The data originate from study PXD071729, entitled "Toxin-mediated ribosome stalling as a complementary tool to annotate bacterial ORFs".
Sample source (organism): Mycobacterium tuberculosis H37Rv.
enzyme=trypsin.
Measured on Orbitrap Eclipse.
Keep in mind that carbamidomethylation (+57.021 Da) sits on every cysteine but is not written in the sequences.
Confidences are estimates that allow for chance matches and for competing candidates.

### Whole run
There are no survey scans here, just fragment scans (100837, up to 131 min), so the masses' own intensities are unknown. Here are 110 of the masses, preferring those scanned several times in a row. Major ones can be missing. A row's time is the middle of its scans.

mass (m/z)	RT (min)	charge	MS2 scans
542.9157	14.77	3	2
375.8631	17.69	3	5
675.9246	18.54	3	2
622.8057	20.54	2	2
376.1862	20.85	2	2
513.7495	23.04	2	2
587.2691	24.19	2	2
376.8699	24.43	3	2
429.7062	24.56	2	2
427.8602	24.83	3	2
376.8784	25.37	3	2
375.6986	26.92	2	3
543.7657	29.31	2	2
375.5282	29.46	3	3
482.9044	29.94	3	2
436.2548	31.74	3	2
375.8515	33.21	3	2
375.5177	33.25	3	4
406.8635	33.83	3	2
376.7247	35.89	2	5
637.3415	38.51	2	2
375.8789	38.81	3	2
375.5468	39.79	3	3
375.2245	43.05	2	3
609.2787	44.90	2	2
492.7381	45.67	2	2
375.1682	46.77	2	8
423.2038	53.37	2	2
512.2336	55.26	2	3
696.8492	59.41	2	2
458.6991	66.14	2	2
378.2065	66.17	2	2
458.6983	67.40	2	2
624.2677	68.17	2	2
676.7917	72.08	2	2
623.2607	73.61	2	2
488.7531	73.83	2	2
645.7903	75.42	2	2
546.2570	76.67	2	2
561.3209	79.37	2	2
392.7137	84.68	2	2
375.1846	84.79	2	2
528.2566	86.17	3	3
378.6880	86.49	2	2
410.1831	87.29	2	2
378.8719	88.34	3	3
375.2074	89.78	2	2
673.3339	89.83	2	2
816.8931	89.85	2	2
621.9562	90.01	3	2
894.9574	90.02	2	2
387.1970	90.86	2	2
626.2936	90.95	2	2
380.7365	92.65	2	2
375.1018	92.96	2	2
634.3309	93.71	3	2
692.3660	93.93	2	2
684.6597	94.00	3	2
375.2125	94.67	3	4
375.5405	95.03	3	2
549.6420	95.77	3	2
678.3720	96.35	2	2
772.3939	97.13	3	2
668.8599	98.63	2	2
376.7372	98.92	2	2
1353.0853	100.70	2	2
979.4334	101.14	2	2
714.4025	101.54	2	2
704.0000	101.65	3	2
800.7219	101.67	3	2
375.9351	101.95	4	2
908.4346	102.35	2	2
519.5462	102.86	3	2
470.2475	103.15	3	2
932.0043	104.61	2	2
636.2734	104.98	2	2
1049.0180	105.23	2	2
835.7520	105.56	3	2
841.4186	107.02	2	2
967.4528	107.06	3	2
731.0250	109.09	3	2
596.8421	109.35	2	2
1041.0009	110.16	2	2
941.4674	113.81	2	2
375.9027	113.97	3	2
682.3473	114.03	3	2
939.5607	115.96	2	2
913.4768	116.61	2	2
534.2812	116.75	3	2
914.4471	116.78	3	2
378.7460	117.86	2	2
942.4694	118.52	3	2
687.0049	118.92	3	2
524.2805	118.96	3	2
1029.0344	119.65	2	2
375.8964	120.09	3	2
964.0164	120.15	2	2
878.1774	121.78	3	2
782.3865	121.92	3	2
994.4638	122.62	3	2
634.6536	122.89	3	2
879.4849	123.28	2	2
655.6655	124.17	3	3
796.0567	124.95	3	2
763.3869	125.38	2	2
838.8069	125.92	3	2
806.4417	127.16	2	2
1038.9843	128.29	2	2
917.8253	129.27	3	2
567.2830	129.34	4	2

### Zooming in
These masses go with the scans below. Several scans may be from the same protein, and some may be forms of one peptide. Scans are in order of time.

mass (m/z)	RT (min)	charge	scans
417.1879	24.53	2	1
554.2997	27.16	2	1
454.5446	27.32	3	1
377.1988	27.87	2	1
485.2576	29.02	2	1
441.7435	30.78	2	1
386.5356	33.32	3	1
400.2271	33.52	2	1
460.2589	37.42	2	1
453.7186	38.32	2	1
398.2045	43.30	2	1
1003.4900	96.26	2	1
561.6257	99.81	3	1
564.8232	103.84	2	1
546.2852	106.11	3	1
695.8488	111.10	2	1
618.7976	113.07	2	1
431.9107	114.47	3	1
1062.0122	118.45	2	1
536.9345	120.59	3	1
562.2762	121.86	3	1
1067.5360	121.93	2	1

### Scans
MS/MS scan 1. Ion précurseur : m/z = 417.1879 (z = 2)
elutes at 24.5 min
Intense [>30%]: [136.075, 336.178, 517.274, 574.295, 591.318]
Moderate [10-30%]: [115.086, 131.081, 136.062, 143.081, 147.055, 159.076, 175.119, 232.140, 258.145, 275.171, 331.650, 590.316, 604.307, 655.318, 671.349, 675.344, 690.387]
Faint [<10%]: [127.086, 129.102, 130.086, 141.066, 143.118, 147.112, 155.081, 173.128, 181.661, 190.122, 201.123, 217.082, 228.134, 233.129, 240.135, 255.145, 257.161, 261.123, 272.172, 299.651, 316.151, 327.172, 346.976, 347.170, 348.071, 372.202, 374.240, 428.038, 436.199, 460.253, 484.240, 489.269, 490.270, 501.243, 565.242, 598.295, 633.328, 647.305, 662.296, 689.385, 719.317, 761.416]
Explained peaks: 147.112 y1 +K, 484.240 y4 +SSY, 647.305 y5 +Y, 129.102 y1-H2O, 130.086 y1-NH3, 159.076 a2, 136.075 imm Y
Assignment: GEYSSYK (confidence 90%)
From: Proline--tRNA ligase (proS, P9WFT9)
Further peaks fit a co-eluting peptide: YPGGTSPR (2+, m/z 417.71): 175.119 y1, 261.123 b2, 272.172 y2, 460.253 y4, 517.274 y5, 574.295 y6, 671.349 y7

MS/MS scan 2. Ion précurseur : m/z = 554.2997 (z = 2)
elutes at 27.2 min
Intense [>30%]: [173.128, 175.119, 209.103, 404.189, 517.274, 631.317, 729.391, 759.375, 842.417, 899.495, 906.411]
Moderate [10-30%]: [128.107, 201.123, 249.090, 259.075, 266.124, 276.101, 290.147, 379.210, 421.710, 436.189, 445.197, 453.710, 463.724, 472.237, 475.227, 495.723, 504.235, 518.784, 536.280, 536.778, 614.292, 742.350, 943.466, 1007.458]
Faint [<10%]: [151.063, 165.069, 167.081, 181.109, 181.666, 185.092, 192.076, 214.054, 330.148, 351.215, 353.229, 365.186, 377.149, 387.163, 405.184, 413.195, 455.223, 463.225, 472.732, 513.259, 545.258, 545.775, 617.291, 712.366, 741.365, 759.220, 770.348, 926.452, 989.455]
Explained peaks: 729.391 y7, 899.495 y9 +GL, 518.784 y10++ +H, 209.103 b2 +AH, 266.124 b3 +G, 379.210 b4 +L, 712.366 y7-NH3, 943.466 b10-H2O, 472.237 b10-H2O++, 472.732 b10-NH3++, 181.109 a2, 351.215 a4, 455.223 PSAAQ internal
Assignment: AHGLPSAAQQK (confidence 90%)
From: Nucleoid-associated protein EspR (espR, P9WJB7)
Further peaks fit a co-eluting peptide: VTM[Oxidation]QNLNDR (2+, m/z 553.77): 175.119 y1, 201.123 b2, 290.147 y2, 404.189 y3, 517.274 y4, 631.317 y5, 759.375 y6, 906.411 y7, 1007.458 y8

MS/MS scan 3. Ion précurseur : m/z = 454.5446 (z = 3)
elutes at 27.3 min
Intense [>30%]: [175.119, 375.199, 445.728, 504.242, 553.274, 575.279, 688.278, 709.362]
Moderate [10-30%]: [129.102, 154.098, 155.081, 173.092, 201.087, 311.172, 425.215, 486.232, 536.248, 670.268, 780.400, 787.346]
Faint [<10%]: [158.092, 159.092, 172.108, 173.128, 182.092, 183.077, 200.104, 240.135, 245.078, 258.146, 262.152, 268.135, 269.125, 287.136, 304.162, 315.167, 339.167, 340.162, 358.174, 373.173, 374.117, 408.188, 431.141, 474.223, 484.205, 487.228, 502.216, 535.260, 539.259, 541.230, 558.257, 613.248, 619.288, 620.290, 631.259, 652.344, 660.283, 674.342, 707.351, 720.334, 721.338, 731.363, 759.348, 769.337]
Explained peaks: 175.119 y1 +R, 304.162 y2 +E, 375.199 y3 +A, 504.242 y4 +E, 575.279 y5 +A, 674.342 y6 +V, 731.363 y7 +G, 258.146 b2 +KE, 373.173 b3 +D, 502.216 b4 +E, 631.259 b5 +E, 688.278 b6 +G, 787.346 b7 +V, 158.092 y1-NH3, 287.136 y2-NH3, 358.174 y3-NH3, 486.232 y4-H2O, 558.257 y5-NH3, 240.135 b2-H2O, 484.205 b4-H2O, 613.248 b5-H2O, 670.268 b6-H2O, 769.337 b7-H2O, 474.223 a4, 660.283 a6, 759.348 a7, 173.092 AE-CO internal, 183.077 AE-H2O internal, 201.087 AE internal, 245.078 ED internal, 374.117 EDE internal, 431.141 DEEG internal
Assignment: KEDEEGVAEAER (confidence 99%)
From: ESX-1 secretion-associated protein EspE (espE, P9WJD3)
Further peaks fit a co-eluting peptide: QAGVQYSR (2+, m/z 454.73): 200.104 b2, 262.152 y2, 425.215 y3, 553.274 y4, 652.344 y5, 709.362 y6, 780.400 y7

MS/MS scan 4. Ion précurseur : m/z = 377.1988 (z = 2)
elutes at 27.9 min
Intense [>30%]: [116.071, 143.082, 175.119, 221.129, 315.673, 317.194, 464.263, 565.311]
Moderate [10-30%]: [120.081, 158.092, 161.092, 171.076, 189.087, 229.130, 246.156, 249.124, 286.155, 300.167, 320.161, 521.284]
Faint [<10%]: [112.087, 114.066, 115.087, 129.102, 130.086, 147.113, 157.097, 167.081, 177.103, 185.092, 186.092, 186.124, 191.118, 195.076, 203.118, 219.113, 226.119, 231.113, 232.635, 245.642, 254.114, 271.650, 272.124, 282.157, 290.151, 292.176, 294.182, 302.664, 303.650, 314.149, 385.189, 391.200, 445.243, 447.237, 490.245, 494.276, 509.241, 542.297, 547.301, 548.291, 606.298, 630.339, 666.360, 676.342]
Explained peaks: 175.119 y1 +R, 246.156 y2 +A, 317.194 y3 +A, 464.263 y4 +F, 232.635 y4++, 565.311 y5 +T, 666.360 y6 +T, 189.087 b2 +ST, 158.092 y1-NH3, 229.130 y2-NH3, 300.167 y3-NH3, 447.237 y4-NH3, 547.301 y5-H2O, 171.076 b2-H2O, 272.124 b3-H2O, 161.092 a2, 115.087 AA-CO internal, 143.082 AA internal, 191.118 FA-CO internal, 219.113 FA internal, 221.129 TF-CO internal, 231.113 TF-H2O internal, 249.124 TF internal, 290.151 FAA internal, 320.161 TFA internal, 391.200 TFAA internal, 112.087 imm R-NH3, 120.081 imm F
Assignment: STTFAAR (confidence 99%)
From: Nucleoid-associated protein EspR (espR, P9WJB7)

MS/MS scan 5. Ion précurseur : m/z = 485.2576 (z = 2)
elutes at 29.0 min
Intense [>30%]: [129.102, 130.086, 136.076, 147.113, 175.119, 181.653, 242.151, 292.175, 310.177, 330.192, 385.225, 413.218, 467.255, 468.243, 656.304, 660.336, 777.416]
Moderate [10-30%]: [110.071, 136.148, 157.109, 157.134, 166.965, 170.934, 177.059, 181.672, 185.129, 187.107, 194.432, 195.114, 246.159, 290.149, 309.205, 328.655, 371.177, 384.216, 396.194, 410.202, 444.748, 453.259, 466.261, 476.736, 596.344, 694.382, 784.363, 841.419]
Explained peaks: 147.113 y1 +K, 310.177 y2 +Y, 466.261 y4 +GV, 694.382 y6 +ID, 841.419 y7 +M[Oxidation], 660.336 b6, 129.102 y1-H2O, 130.086 y1-NH3, 777.416 y7-CH4SO, 596.344 b6-CH4SO, 453.259 p-CH4SO++, 476.736 p-NH3++, 136.076 imm Y
Assignment: KM[Oxidation]IDGVYK (confidence 99%)
From: ESX-1 secretion-associated protein EspE (espE, P9WJD3)

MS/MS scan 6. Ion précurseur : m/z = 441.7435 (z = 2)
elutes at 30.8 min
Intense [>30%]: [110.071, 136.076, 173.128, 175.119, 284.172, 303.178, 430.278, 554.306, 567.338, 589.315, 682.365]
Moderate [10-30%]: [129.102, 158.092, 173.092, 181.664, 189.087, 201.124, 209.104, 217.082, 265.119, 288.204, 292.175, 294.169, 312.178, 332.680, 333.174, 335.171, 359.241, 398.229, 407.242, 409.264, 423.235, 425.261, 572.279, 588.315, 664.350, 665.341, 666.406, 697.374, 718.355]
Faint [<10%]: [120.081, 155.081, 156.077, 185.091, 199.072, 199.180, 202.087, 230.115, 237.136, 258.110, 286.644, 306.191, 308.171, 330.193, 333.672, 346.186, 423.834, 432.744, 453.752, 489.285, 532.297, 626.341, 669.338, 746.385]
Explained peaks: 175.119 y1 +R, 288.204 y2 +L, 359.241 y3 +A, 430.278 y4 +A, 567.338 y5 +H, 284.172 y5++, 666.406 y6 +V, 217.082 b2 +DT, 158.092 y1-NH3, 199.072 b2-H2O, 189.087 a2, 432.744 p-H2O++, 308.171 VHA internal, 110.071 imm H
Assignment: DTVHAALR (confidence 98%)
From: Antitoxin VapB21 (vapB21, P9WJ43)

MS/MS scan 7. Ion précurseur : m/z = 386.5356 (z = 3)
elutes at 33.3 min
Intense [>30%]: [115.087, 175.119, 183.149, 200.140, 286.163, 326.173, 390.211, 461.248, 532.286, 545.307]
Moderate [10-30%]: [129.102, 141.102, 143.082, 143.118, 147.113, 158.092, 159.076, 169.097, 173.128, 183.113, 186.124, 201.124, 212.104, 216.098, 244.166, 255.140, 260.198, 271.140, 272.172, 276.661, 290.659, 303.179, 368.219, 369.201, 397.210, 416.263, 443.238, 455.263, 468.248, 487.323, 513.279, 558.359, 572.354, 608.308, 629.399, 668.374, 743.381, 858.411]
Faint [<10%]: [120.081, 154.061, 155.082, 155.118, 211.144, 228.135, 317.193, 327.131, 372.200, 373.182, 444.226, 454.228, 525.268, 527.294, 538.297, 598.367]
Explained peaks: 175.119 y1 +R, 303.179 y2 +Q, 390.211 y3 +S, 461.248 y4 +A, 532.286 y5 +A, 169.097 b2 +AP, 397.210 b4 +ID, 468.248 b5 +A, 525.268 b6 +G, 158.092 y1-NH3, 372.200 y3-H2O, 373.182 y3-NH3, 443.238 y4-H2O, 444.226 y4-NH3, 743.381 y8-H2O, 858.411 y9-H2O, 608.308 b7-H2O, 141.102 a2, 115.087 AA-CO internal, 143.082 AA internal, 159.076 GT internal, 183.149 PI-CO internal, 211.144 PI internal, 216.098 SQ internal, 326.173 PID internal, 454.228 PIDAG internal
Assignment: APIDAGTAASQR (confidence 99%)
From: ESX-1 secretion-associated protein EspE (espE, P9WJD3)

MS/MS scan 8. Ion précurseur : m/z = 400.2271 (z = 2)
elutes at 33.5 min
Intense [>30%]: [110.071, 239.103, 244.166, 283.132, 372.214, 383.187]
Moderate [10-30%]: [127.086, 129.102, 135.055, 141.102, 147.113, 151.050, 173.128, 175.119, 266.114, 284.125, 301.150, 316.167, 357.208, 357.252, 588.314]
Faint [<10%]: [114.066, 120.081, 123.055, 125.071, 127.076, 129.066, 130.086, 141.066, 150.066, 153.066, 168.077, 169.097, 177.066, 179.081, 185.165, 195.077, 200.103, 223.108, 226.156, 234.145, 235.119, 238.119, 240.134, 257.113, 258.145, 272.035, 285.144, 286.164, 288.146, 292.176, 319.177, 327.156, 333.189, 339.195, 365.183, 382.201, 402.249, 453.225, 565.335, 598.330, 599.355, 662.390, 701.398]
Explained peaks: 147.113 y1 +K, 234.145 y2 +S, 565.335 y5 +AFL, 662.390 y6 +P, 235.119 b2 +HP, 453.225 b4 +AF, 129.102 y1-H2O, 130.086 y1-NH3, 288.146 b3-H2O, 110.071 imm H, 120.081 imm F
Assignment: HPAFLSK (confidence 90%)
From: Acid and phagosome regulated protein A AprA (aprA, V5QPR9)

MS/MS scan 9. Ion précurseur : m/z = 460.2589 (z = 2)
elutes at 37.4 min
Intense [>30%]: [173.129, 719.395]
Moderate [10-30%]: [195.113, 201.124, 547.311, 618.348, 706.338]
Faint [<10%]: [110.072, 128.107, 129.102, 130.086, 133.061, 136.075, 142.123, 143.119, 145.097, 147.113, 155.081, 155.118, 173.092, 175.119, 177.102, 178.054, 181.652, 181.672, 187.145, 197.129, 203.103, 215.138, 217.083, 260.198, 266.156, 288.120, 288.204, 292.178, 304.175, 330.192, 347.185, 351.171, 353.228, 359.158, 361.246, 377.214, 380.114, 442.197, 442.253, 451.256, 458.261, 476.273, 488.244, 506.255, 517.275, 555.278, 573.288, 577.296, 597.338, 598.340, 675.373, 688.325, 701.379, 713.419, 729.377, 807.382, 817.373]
Explained peaks: 147.113 y1 +K, 260.198 y2 +L, 361.246 y3 +T, 476.273 y4 +D, 547.311 y5 +A, 618.348 y6 +A, 719.395 y7 +T, 201.124 b2 +TV, 129.102 y1-H2O, 130.086 y1-NH3, 458.261 y4-H2O, 701.379 y7-H2O, 173.129 a2, 451.256 p-H2O++, 145.097 TA-CO internal, 155.081 TA-H2O internal, 173.092 TA internal, 187.145 TL-CO internal, 197.129 TL-H2O internal, 215.138 TL internal, 217.083 DT internal, 288.120 ADT internal, 359.158 TAAD internal
Assignment: TVTAADTLK (confidence 99%)
From: Proline--tRNA ligase (proS, P9WFT9)

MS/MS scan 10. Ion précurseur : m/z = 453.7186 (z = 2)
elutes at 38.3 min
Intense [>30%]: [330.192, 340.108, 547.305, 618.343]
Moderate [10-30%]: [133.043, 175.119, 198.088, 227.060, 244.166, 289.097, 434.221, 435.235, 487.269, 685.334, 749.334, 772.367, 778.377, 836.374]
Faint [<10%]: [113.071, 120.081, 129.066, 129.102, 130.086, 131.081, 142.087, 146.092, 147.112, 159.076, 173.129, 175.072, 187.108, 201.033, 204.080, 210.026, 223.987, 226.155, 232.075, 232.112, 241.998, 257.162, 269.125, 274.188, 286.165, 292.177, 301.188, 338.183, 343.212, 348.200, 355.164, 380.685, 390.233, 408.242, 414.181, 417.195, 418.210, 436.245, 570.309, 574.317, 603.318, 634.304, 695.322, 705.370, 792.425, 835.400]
Explained peaks: 175.119 y1 +R, 274.188 y2 +V, 434.221 y3 +C, 547.305 y4 +I, 618.343 y5 +A, 778.377 y6 +C, 835.400 y7 +G, 129.066 b2 +AG, 289.097 b3 +C, 257.162 y2-NH3, 417.195 y3-NH3, 133.043 imm C(cam)
Assignment: AGCAICVR (confidence 99%)
From: Uncharacterized protein Rv0508 (Rv0508, P9WKS9)
Further peaks fit a co-eluting peptide: ASDM[Oxidation]WGPK (2+, m/z 454.20): 147.112 y1, 159.076 b2, 244.166 y2, 301.188 y3, 487.269 y4, 634.304 y5, 749.334 y6

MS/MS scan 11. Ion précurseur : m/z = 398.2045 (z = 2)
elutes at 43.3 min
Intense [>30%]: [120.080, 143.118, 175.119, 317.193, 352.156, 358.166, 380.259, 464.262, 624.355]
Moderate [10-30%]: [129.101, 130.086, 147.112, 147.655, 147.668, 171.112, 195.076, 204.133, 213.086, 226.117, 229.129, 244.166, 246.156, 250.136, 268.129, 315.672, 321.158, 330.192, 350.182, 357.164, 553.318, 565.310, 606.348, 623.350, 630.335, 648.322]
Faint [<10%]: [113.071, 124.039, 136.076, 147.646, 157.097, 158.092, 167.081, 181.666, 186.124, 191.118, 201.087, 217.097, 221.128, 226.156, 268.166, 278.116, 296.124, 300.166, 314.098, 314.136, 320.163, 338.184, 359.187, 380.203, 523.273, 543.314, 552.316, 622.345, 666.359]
Against scan 4, this peptide measures about 42.01 Da heavier. The peaks in common include that scan's y1, y2, y3, y4, y5 and y6.
Explained peaks: 175.119 y1 +R, 246.156 y2 +A, 317.193 y3 +A, 464.262 y4 +F, 565.310 y5 +T, 666.359 y6 +T, 158.092 y1-NH3, 229.129 y2-NH3, 300.166 y3-NH3, 213.086 b2-H2O, 314.136 b3-H2O, 120.080 imm F
Assignment: [Acetyl]-STTFAAR (confidence 99%)
From: Nucleoid-associated protein EspR (espR, P9WJB7)

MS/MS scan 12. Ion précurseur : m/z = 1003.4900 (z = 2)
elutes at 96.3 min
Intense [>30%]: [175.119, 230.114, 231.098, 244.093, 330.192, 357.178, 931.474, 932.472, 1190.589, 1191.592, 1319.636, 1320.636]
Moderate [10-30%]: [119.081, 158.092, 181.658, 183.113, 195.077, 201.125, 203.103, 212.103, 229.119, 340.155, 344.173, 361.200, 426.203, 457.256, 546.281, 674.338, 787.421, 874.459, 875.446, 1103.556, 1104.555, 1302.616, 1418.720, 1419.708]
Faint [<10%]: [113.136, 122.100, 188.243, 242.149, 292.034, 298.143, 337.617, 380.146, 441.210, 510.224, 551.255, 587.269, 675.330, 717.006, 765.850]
Explained peaks: none made
Assignment: unassigned
Part of the spectrum fits: TQIDQVESTAGSLQGQWR (2+, m/z 1002.49): 175.119 y1, 230.114 b2, 361.200 y2, 546.281 y4, 674.338 y5, 787.421 y6, 931.474 y8, 1103.556 y10, 1190.589 y11, 1319.636 y12

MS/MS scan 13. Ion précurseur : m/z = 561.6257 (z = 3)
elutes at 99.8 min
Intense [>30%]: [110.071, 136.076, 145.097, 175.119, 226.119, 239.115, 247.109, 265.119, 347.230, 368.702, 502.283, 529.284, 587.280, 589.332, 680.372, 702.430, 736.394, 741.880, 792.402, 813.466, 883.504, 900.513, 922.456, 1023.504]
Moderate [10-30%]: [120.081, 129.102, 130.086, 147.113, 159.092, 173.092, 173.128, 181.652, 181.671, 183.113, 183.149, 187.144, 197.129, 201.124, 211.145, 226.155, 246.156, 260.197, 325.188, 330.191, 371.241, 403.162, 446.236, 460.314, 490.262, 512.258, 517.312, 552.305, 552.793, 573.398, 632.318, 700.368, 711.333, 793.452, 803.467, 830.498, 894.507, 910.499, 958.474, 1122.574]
Explained peaks: 175.119 y1 +R, 246.156 y2 +A, 446.236 y4 +AE, 632.318 y5 +W, 958.474 y9, 741.880 y14++, 792.402 y15++ +T, 201.124 b2 +VT, 183.113 b2-H2O, 325.188 b4-H2O, 173.128 a2, 159.092 imm W
Assignment: VTAARPEPSAAWAEAR (confidence 90%)
From: Acid and phagosome regulated protein A AprA (aprA, V5QPR9)
Further peaks fit a co-eluting peptide: TATTGMVTGEPHMPVR (3+, m/z 562.28): 173.092 b2, 371.241 y3, 502.283 y4, 736.394 y6, 922.456 y8, 1023.504 y9, 1122.574 y10

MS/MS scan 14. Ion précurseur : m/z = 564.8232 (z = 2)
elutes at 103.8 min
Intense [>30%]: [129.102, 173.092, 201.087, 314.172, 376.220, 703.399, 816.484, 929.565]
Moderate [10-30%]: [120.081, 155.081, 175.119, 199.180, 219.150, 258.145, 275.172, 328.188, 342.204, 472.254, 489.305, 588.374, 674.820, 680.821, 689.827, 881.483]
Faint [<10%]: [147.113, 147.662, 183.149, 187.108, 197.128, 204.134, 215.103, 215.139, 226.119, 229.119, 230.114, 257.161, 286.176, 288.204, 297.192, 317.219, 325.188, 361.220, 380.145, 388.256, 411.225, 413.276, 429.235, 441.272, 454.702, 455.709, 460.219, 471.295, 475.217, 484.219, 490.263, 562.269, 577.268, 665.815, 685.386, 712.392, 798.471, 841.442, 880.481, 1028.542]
Explained peaks: 175.119 y1 +R, 288.204 y2 +L, 328.188 b3 +VLD, 712.392 b6 +RID, 841.442 b7 +E, 314.172 y5-H2O++
Assignment: VLDRIDELR (confidence 90%)
From: Nucleoid-associated protein EspR (espR, P9WJB7)
Further peaks fit a co-eluting peptide: AELIDVLTQK (2+, m/z 565.33): 147.113 y1, 201.087 b2, 275.172 y2, 376.220 y3, 489.305 y4, 588.374 y5, 703.399 y6, 816.484 y7, 929.565 y8

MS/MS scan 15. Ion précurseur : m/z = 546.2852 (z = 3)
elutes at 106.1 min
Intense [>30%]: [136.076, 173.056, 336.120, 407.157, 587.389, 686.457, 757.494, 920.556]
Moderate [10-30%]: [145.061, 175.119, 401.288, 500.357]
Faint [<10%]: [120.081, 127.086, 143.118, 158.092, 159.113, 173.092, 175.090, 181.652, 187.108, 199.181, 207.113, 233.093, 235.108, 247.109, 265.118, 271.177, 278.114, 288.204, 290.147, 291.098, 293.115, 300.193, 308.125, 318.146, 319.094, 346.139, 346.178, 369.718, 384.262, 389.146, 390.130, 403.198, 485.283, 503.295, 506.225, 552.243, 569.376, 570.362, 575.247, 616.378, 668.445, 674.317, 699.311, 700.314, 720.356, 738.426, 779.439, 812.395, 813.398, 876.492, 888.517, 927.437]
Explained peaks: 175.119 y1 +R, 288.204 y2 +L, 503.295 y4 +SQ, 616.378 y5 +L, 779.439 y6 +Y, 876.492 y7 +P, 158.092 y1-NH3, 271.177 y2-NH3, 485.283 y4-H2O, 173.092 a2, 136.076 imm Y
Assignment: AEGITMSAPYLSQLR (confidence 90%)
From: Nucleoid-associated protein EspR (espR, P9WJB7)

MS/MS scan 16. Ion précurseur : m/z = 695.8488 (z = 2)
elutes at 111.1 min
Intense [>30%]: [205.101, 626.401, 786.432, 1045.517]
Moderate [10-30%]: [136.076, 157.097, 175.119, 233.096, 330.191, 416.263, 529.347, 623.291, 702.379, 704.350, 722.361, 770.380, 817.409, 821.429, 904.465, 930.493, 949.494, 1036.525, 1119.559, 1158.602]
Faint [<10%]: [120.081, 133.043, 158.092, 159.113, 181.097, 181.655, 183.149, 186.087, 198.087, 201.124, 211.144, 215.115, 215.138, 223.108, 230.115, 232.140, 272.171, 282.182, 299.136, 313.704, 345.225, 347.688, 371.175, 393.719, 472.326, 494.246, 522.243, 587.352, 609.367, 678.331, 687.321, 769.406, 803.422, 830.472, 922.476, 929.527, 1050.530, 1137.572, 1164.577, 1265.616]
Explained peaks: 175.119 y1 +R, 472.326 y4 +LLA, 587.352 y5 +D, 702.379 y6 +D, 817.409 y7 +D, 930.493 y8 +I, 1045.517 y9 +D, 1158.602 y10 +I, 233.096 b2 +TM, 158.092 y1-NH3, 205.101 a2
Assignment: TMIDIDDDLLAR (confidence 99%)
From: Antitoxin VapB21 (vapB21, P9WJ43)
Further peaks fit a co-eluting peptide: ANAQHTVVTQSYCPLALGR (3+, m/z 696.02): 186.087 b2, 232.140 y2, 345.225 y3, 416.263 y4, 522.243 b5, 529.347 y5, 623.291 b6, 626.401 y6, 722.361 b7, 786.432 y7, 821.429 b8, 922.476 b9, 949.494 y8, 1036.525 y9, 1050.530 b10, 1137.572 b11

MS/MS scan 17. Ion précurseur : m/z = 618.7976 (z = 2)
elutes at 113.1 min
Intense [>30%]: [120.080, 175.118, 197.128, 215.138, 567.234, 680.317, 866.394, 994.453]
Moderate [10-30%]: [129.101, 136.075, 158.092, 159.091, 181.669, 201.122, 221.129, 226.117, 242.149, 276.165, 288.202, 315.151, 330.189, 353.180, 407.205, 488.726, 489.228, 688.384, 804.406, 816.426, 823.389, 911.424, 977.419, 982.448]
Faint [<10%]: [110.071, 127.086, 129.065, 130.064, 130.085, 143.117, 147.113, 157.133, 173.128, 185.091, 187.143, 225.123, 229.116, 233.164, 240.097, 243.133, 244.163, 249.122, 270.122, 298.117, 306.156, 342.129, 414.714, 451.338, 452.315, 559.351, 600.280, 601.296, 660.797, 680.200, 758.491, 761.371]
Explained peaks: 175.118 y1 +R, 306.156 y2 +M, 407.205 y3 +T, 567.234 y4 +C, 680.317 y5 +L, 866.394 y6 +W, 994.453 y7 +Q, 243.133 b2 +EL, 158.092 y1-NH3, 977.419 y7-NH3, 488.726 y7-H2O++, 225.123 b2-H2O, 353.180 b3-H2O, 215.138 a2, 242.149 LQ internal, 159.091 imm W, 489.228 y7-H2O++ M+1
Assignment: ELQWLCTMR (confidence 99%)
From: Nucleoid-associated protein EspR (espR, P9WJB7)

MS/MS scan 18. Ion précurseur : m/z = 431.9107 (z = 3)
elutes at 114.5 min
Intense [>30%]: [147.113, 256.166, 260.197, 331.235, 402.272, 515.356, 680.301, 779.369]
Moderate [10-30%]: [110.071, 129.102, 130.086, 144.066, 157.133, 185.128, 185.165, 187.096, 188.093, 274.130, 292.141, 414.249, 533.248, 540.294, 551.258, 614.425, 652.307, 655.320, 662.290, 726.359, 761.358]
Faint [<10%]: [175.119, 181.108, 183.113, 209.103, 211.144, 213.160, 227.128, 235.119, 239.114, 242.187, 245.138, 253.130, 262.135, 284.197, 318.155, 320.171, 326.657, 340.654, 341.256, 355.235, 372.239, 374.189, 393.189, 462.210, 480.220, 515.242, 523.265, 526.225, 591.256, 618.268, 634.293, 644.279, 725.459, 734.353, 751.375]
Explained peaks: 147.113 y1 +K, 260.197 y2 +L, 331.235 y3 +A, 402.272 y4 +A, 515.356 y5 +I, 614.425 y6 +V, 372.239 y7++ +E, 292.141 b3 +GPH, 393.189 b4 +T, 480.220 b5 +S, 551.258 b6 +A, 680.301 b7 +E, 340.654 b7++, 779.369 b8 +V, 129.102 y1-H2O, 130.086 y1-NH3, 242.187 y2-H2O, 725.459 y7-H2O, 274.130 b3-H2O, 188.093 b4-H2O++, 462.210 b5-H2O, 533.248 b6-H2O, 662.290 b7-H2O, 761.358 b8-H2O, 523.265 a6, 652.307 a7, 751.375 a8, 157.133 IA-CO internal, 185.128 IA internal, 185.165 VI-CO internal, 213.160 VI internal, 235.119 PH internal, 239.114 HT internal, 256.166 IAA internal, 284.197 VIA internal, 355.235 VIAA internal, 110.071 imm H
Assignment: GPHTSAEVIAALK (confidence 99%)
From: Nucleoid-associated protein EspR (espR, P9WJB7)
Further peaks fit a co-eluting peptide: HADFFAR (2+, m/z 432.21): 175.119 y1, 209.103 b2, 540.294 y4, 618.268 b5, 655.320 y5, 726.359 y6

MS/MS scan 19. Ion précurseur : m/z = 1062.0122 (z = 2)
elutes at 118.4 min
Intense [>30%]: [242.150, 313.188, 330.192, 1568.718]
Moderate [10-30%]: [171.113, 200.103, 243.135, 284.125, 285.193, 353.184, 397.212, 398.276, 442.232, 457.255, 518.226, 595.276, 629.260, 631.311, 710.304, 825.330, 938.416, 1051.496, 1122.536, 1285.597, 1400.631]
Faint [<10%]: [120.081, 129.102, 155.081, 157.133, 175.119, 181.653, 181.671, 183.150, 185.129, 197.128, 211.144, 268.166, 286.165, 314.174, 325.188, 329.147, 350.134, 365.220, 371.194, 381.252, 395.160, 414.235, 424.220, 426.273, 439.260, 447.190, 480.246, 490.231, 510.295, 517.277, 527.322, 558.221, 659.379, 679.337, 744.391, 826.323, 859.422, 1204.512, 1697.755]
Explained peaks: 365.220 y3 +FAK, 480.246 y4 +D, 595.276 y5 +D, 710.304 y6 +D, 825.330 y7 +D, 938.416 y8 +L, 1051.496 y9 +L, 1122.536 y10 +A, 1285.597 y11 +Y, 1400.631 y12 +D, 1568.718 y14 +PA, 1697.755 y15 +E, 171.113 b2 +LG, 242.150 b3 +A, 313.188 b4 +A, 426.273 b5 +L, 129.102 y1-H2O, 285.193 a4, 398.276 a5, 200.103 GAA internal, 284.125 PAD internal, 314.174 ALE internal, 350.134 ADY internal, 447.190 PADY internal, 518.226 PADYA internal, 631.311 PADYAL internal, 120.081 imm F
Assignment: LGAALEPADYALLDDDDFAK (confidence 99%)
From: Proline--tRNA ligase (proS, P9WFT9)

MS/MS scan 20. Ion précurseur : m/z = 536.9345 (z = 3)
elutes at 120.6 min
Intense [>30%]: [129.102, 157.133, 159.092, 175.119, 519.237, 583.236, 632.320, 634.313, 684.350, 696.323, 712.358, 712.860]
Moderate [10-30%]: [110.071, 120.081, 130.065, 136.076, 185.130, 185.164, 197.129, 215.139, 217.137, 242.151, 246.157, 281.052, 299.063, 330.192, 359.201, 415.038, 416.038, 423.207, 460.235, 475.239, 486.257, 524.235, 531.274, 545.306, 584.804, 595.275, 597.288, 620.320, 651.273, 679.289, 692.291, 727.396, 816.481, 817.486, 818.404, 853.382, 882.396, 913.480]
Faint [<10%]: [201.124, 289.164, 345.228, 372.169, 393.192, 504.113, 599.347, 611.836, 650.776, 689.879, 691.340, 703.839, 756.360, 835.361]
Explained peaks: 175.119 y1 +R, 423.207 y3 +TM[Oxidation], 583.236 y4 +C, 696.323 y5 +L, 882.396 y6 +W, 486.257 b4, 599.347 b5 +L, 727.396 b6 +Q, 913.480 b7 +W, 519.237 y4-CH4SO, 632.320 y5-CH4SO, 679.289 y5-NH3, 818.404 y6-CH4SO, 584.804 b9-H2O++, 201.124 a2, 159.092 imm W
Assignment: LDKELQWLCTM[Oxidation]R (confidence 99%)
From: Nucleoid-associated protein EspR (espR, P9WJB7)

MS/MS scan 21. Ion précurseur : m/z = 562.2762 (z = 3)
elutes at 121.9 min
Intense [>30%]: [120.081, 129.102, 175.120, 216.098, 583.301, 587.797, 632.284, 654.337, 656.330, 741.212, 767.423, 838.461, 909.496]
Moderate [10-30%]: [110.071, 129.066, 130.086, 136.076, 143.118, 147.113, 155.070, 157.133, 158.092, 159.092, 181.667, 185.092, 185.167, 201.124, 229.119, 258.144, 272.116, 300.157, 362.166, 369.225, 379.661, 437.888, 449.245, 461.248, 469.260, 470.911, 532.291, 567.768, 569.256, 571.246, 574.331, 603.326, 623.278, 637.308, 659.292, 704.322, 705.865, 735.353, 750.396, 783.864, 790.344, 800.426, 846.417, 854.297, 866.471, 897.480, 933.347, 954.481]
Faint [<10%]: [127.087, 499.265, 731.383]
Explained peaks: 175.120 y1 +R, 469.260 y3 +FF, 583.301 y4 +N, 654.337 y5 +A, 767.423 y6 +L, 838.461 y7 +A, 909.496 y8 +A, 216.098 b2 +TN, 158.092 y1-NH3, 637.308 y5-NH3, 750.396 y6-NH3, 120.081 imm F
Assignment: TNPSGATM[Oxidation]AALANFFR (confidence 99%)
From: Nucleoid-associated protein EspR (espR, P9WJB7)

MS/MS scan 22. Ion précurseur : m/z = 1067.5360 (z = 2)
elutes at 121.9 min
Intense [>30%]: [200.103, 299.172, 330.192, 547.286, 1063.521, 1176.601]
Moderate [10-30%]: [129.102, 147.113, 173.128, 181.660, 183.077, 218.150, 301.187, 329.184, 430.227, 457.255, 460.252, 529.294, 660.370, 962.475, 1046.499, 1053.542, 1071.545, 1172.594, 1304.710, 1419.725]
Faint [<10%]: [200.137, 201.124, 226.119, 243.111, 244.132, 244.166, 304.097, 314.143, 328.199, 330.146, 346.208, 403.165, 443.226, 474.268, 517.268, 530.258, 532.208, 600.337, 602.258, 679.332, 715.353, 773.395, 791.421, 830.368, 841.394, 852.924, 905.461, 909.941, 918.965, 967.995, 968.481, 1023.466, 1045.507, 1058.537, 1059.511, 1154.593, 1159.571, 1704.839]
Explained peaks: 147.113 y1 +K, 218.150 y2 +A, 346.208 y3 +Q, 460.252 y4 +N, 547.286 y5 +S, 660.370 y6 +I, 791.421 y7 +M, 905.461 y8 +N, 962.475 y9 +G, 1063.521 y10 +T, 1176.601 y11 +L, 1304.710 y12 +K, 1419.725 y13 +D, 1704.839 y16 +GDL, 852.924 y16++, 967.995 y18++ +VM, 200.103 b2 +AQ, 299.172 b3 +V, 602.258 b6 +MGD, 715.353 b7 +L, 830.368 b8 +D, 1071.545 b10 +KL, 1172.594 b11 +T, 129.102 y1-H2O, 201.124 y2-NH3, 328.199 y3-H2O, 329.184 y3-NH3, 443.226 y4-NH3, 530.258 y5-NH3, 773.395 y7-H2O, 1045.507 y10-H2O, 1046.499 y10-NH3, 1159.571 y11-NH3, 909.941 y17-NH3++, 183.077 b2-NH3, 1053.542 b10-H2O, 1154.593 b11-H2O, 1058.537 p-H2O++, 243.111 NQ internal, 244.132 DK internal, 304.097 MGD internal, 403.165 VMGD internal
Assignment: AQVMGDLDKLTGNMISNQAK (confidence 99%)
From: ESX-1 secretion-associated protein EspE (espE, P9WJD3)

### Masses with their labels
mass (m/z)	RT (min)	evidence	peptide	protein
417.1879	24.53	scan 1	GEYSSYK	proS
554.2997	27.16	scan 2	AHGLPSAAQQK	espR
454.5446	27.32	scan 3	KEDEEGVAEAER	espE
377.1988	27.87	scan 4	STTFAAR	espR
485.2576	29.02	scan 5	KM[Oxidation]IDGVYK	espE
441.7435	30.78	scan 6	DTVHAALR	vapB21
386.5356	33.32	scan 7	APIDAGTAASQR	espE
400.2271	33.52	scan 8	HPAFLSK	aprA
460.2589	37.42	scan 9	TVTAADTLK	proS
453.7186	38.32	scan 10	AGCAICVR	Rv0508
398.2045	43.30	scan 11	[Acetyl]-STTFAAR	espR
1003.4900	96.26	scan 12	unassigned	-
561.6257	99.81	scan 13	VTAARPEPSAAWAEAR	aprA
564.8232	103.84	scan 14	VLDRIDELR	espR
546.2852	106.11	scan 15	AEGITMSAPYLSQLR	espR
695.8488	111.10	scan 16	TMIDIDDDLLAR	vapB21
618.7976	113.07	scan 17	ELQWLCTMR	espR
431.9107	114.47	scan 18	GPHTSAEVIAALK	espR
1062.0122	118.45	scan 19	LGAALEPADYALLDDDDFAK	proS
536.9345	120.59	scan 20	LDKELQWLCTM[Oxidation]R	espR
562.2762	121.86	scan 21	TNPSGATM[Oxidation]AALANFFR	espR
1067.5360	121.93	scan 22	AQVMGDLDKLTGNMISNQAK	espE

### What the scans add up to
- Scans 1, 9 and 19: 3 peptides of Proline--tRNA ligase (proS, P9WFT9). These scans cover residues 122-128, 280-288 and 319-338 of its 582 residues.
- Scans 2, 4, 11, 14, 15, 17, 18, 20 and 21: 8 peptides of Nucleoid-associated protein EspR (espR, P9WJB7). These scans cover residues 2-8, 22-49, 54-69, 84-95 and 106-125 of its 132 residues.
- Scans 3, 5, 7 and 22: 4 peptides of ESX-1 secretion-associated protein EspE (espE, P9WJD3). These scans cover residues 75-94, 108-115 and 372-395 of its 402 residues.
- Scans 6 and 16: 2 peptides of Antitoxin VapB21 (vapB21, P9WJ43). These scans cover residues 17-28 and 40-47 of its 88 residues.
- Scans 8 and 13: 2 peptides of Acid and phagosome regulated protein A AprA (aprA, V5QPR9). These scans cover residues 10-25 and 38-44 of its 71 residues.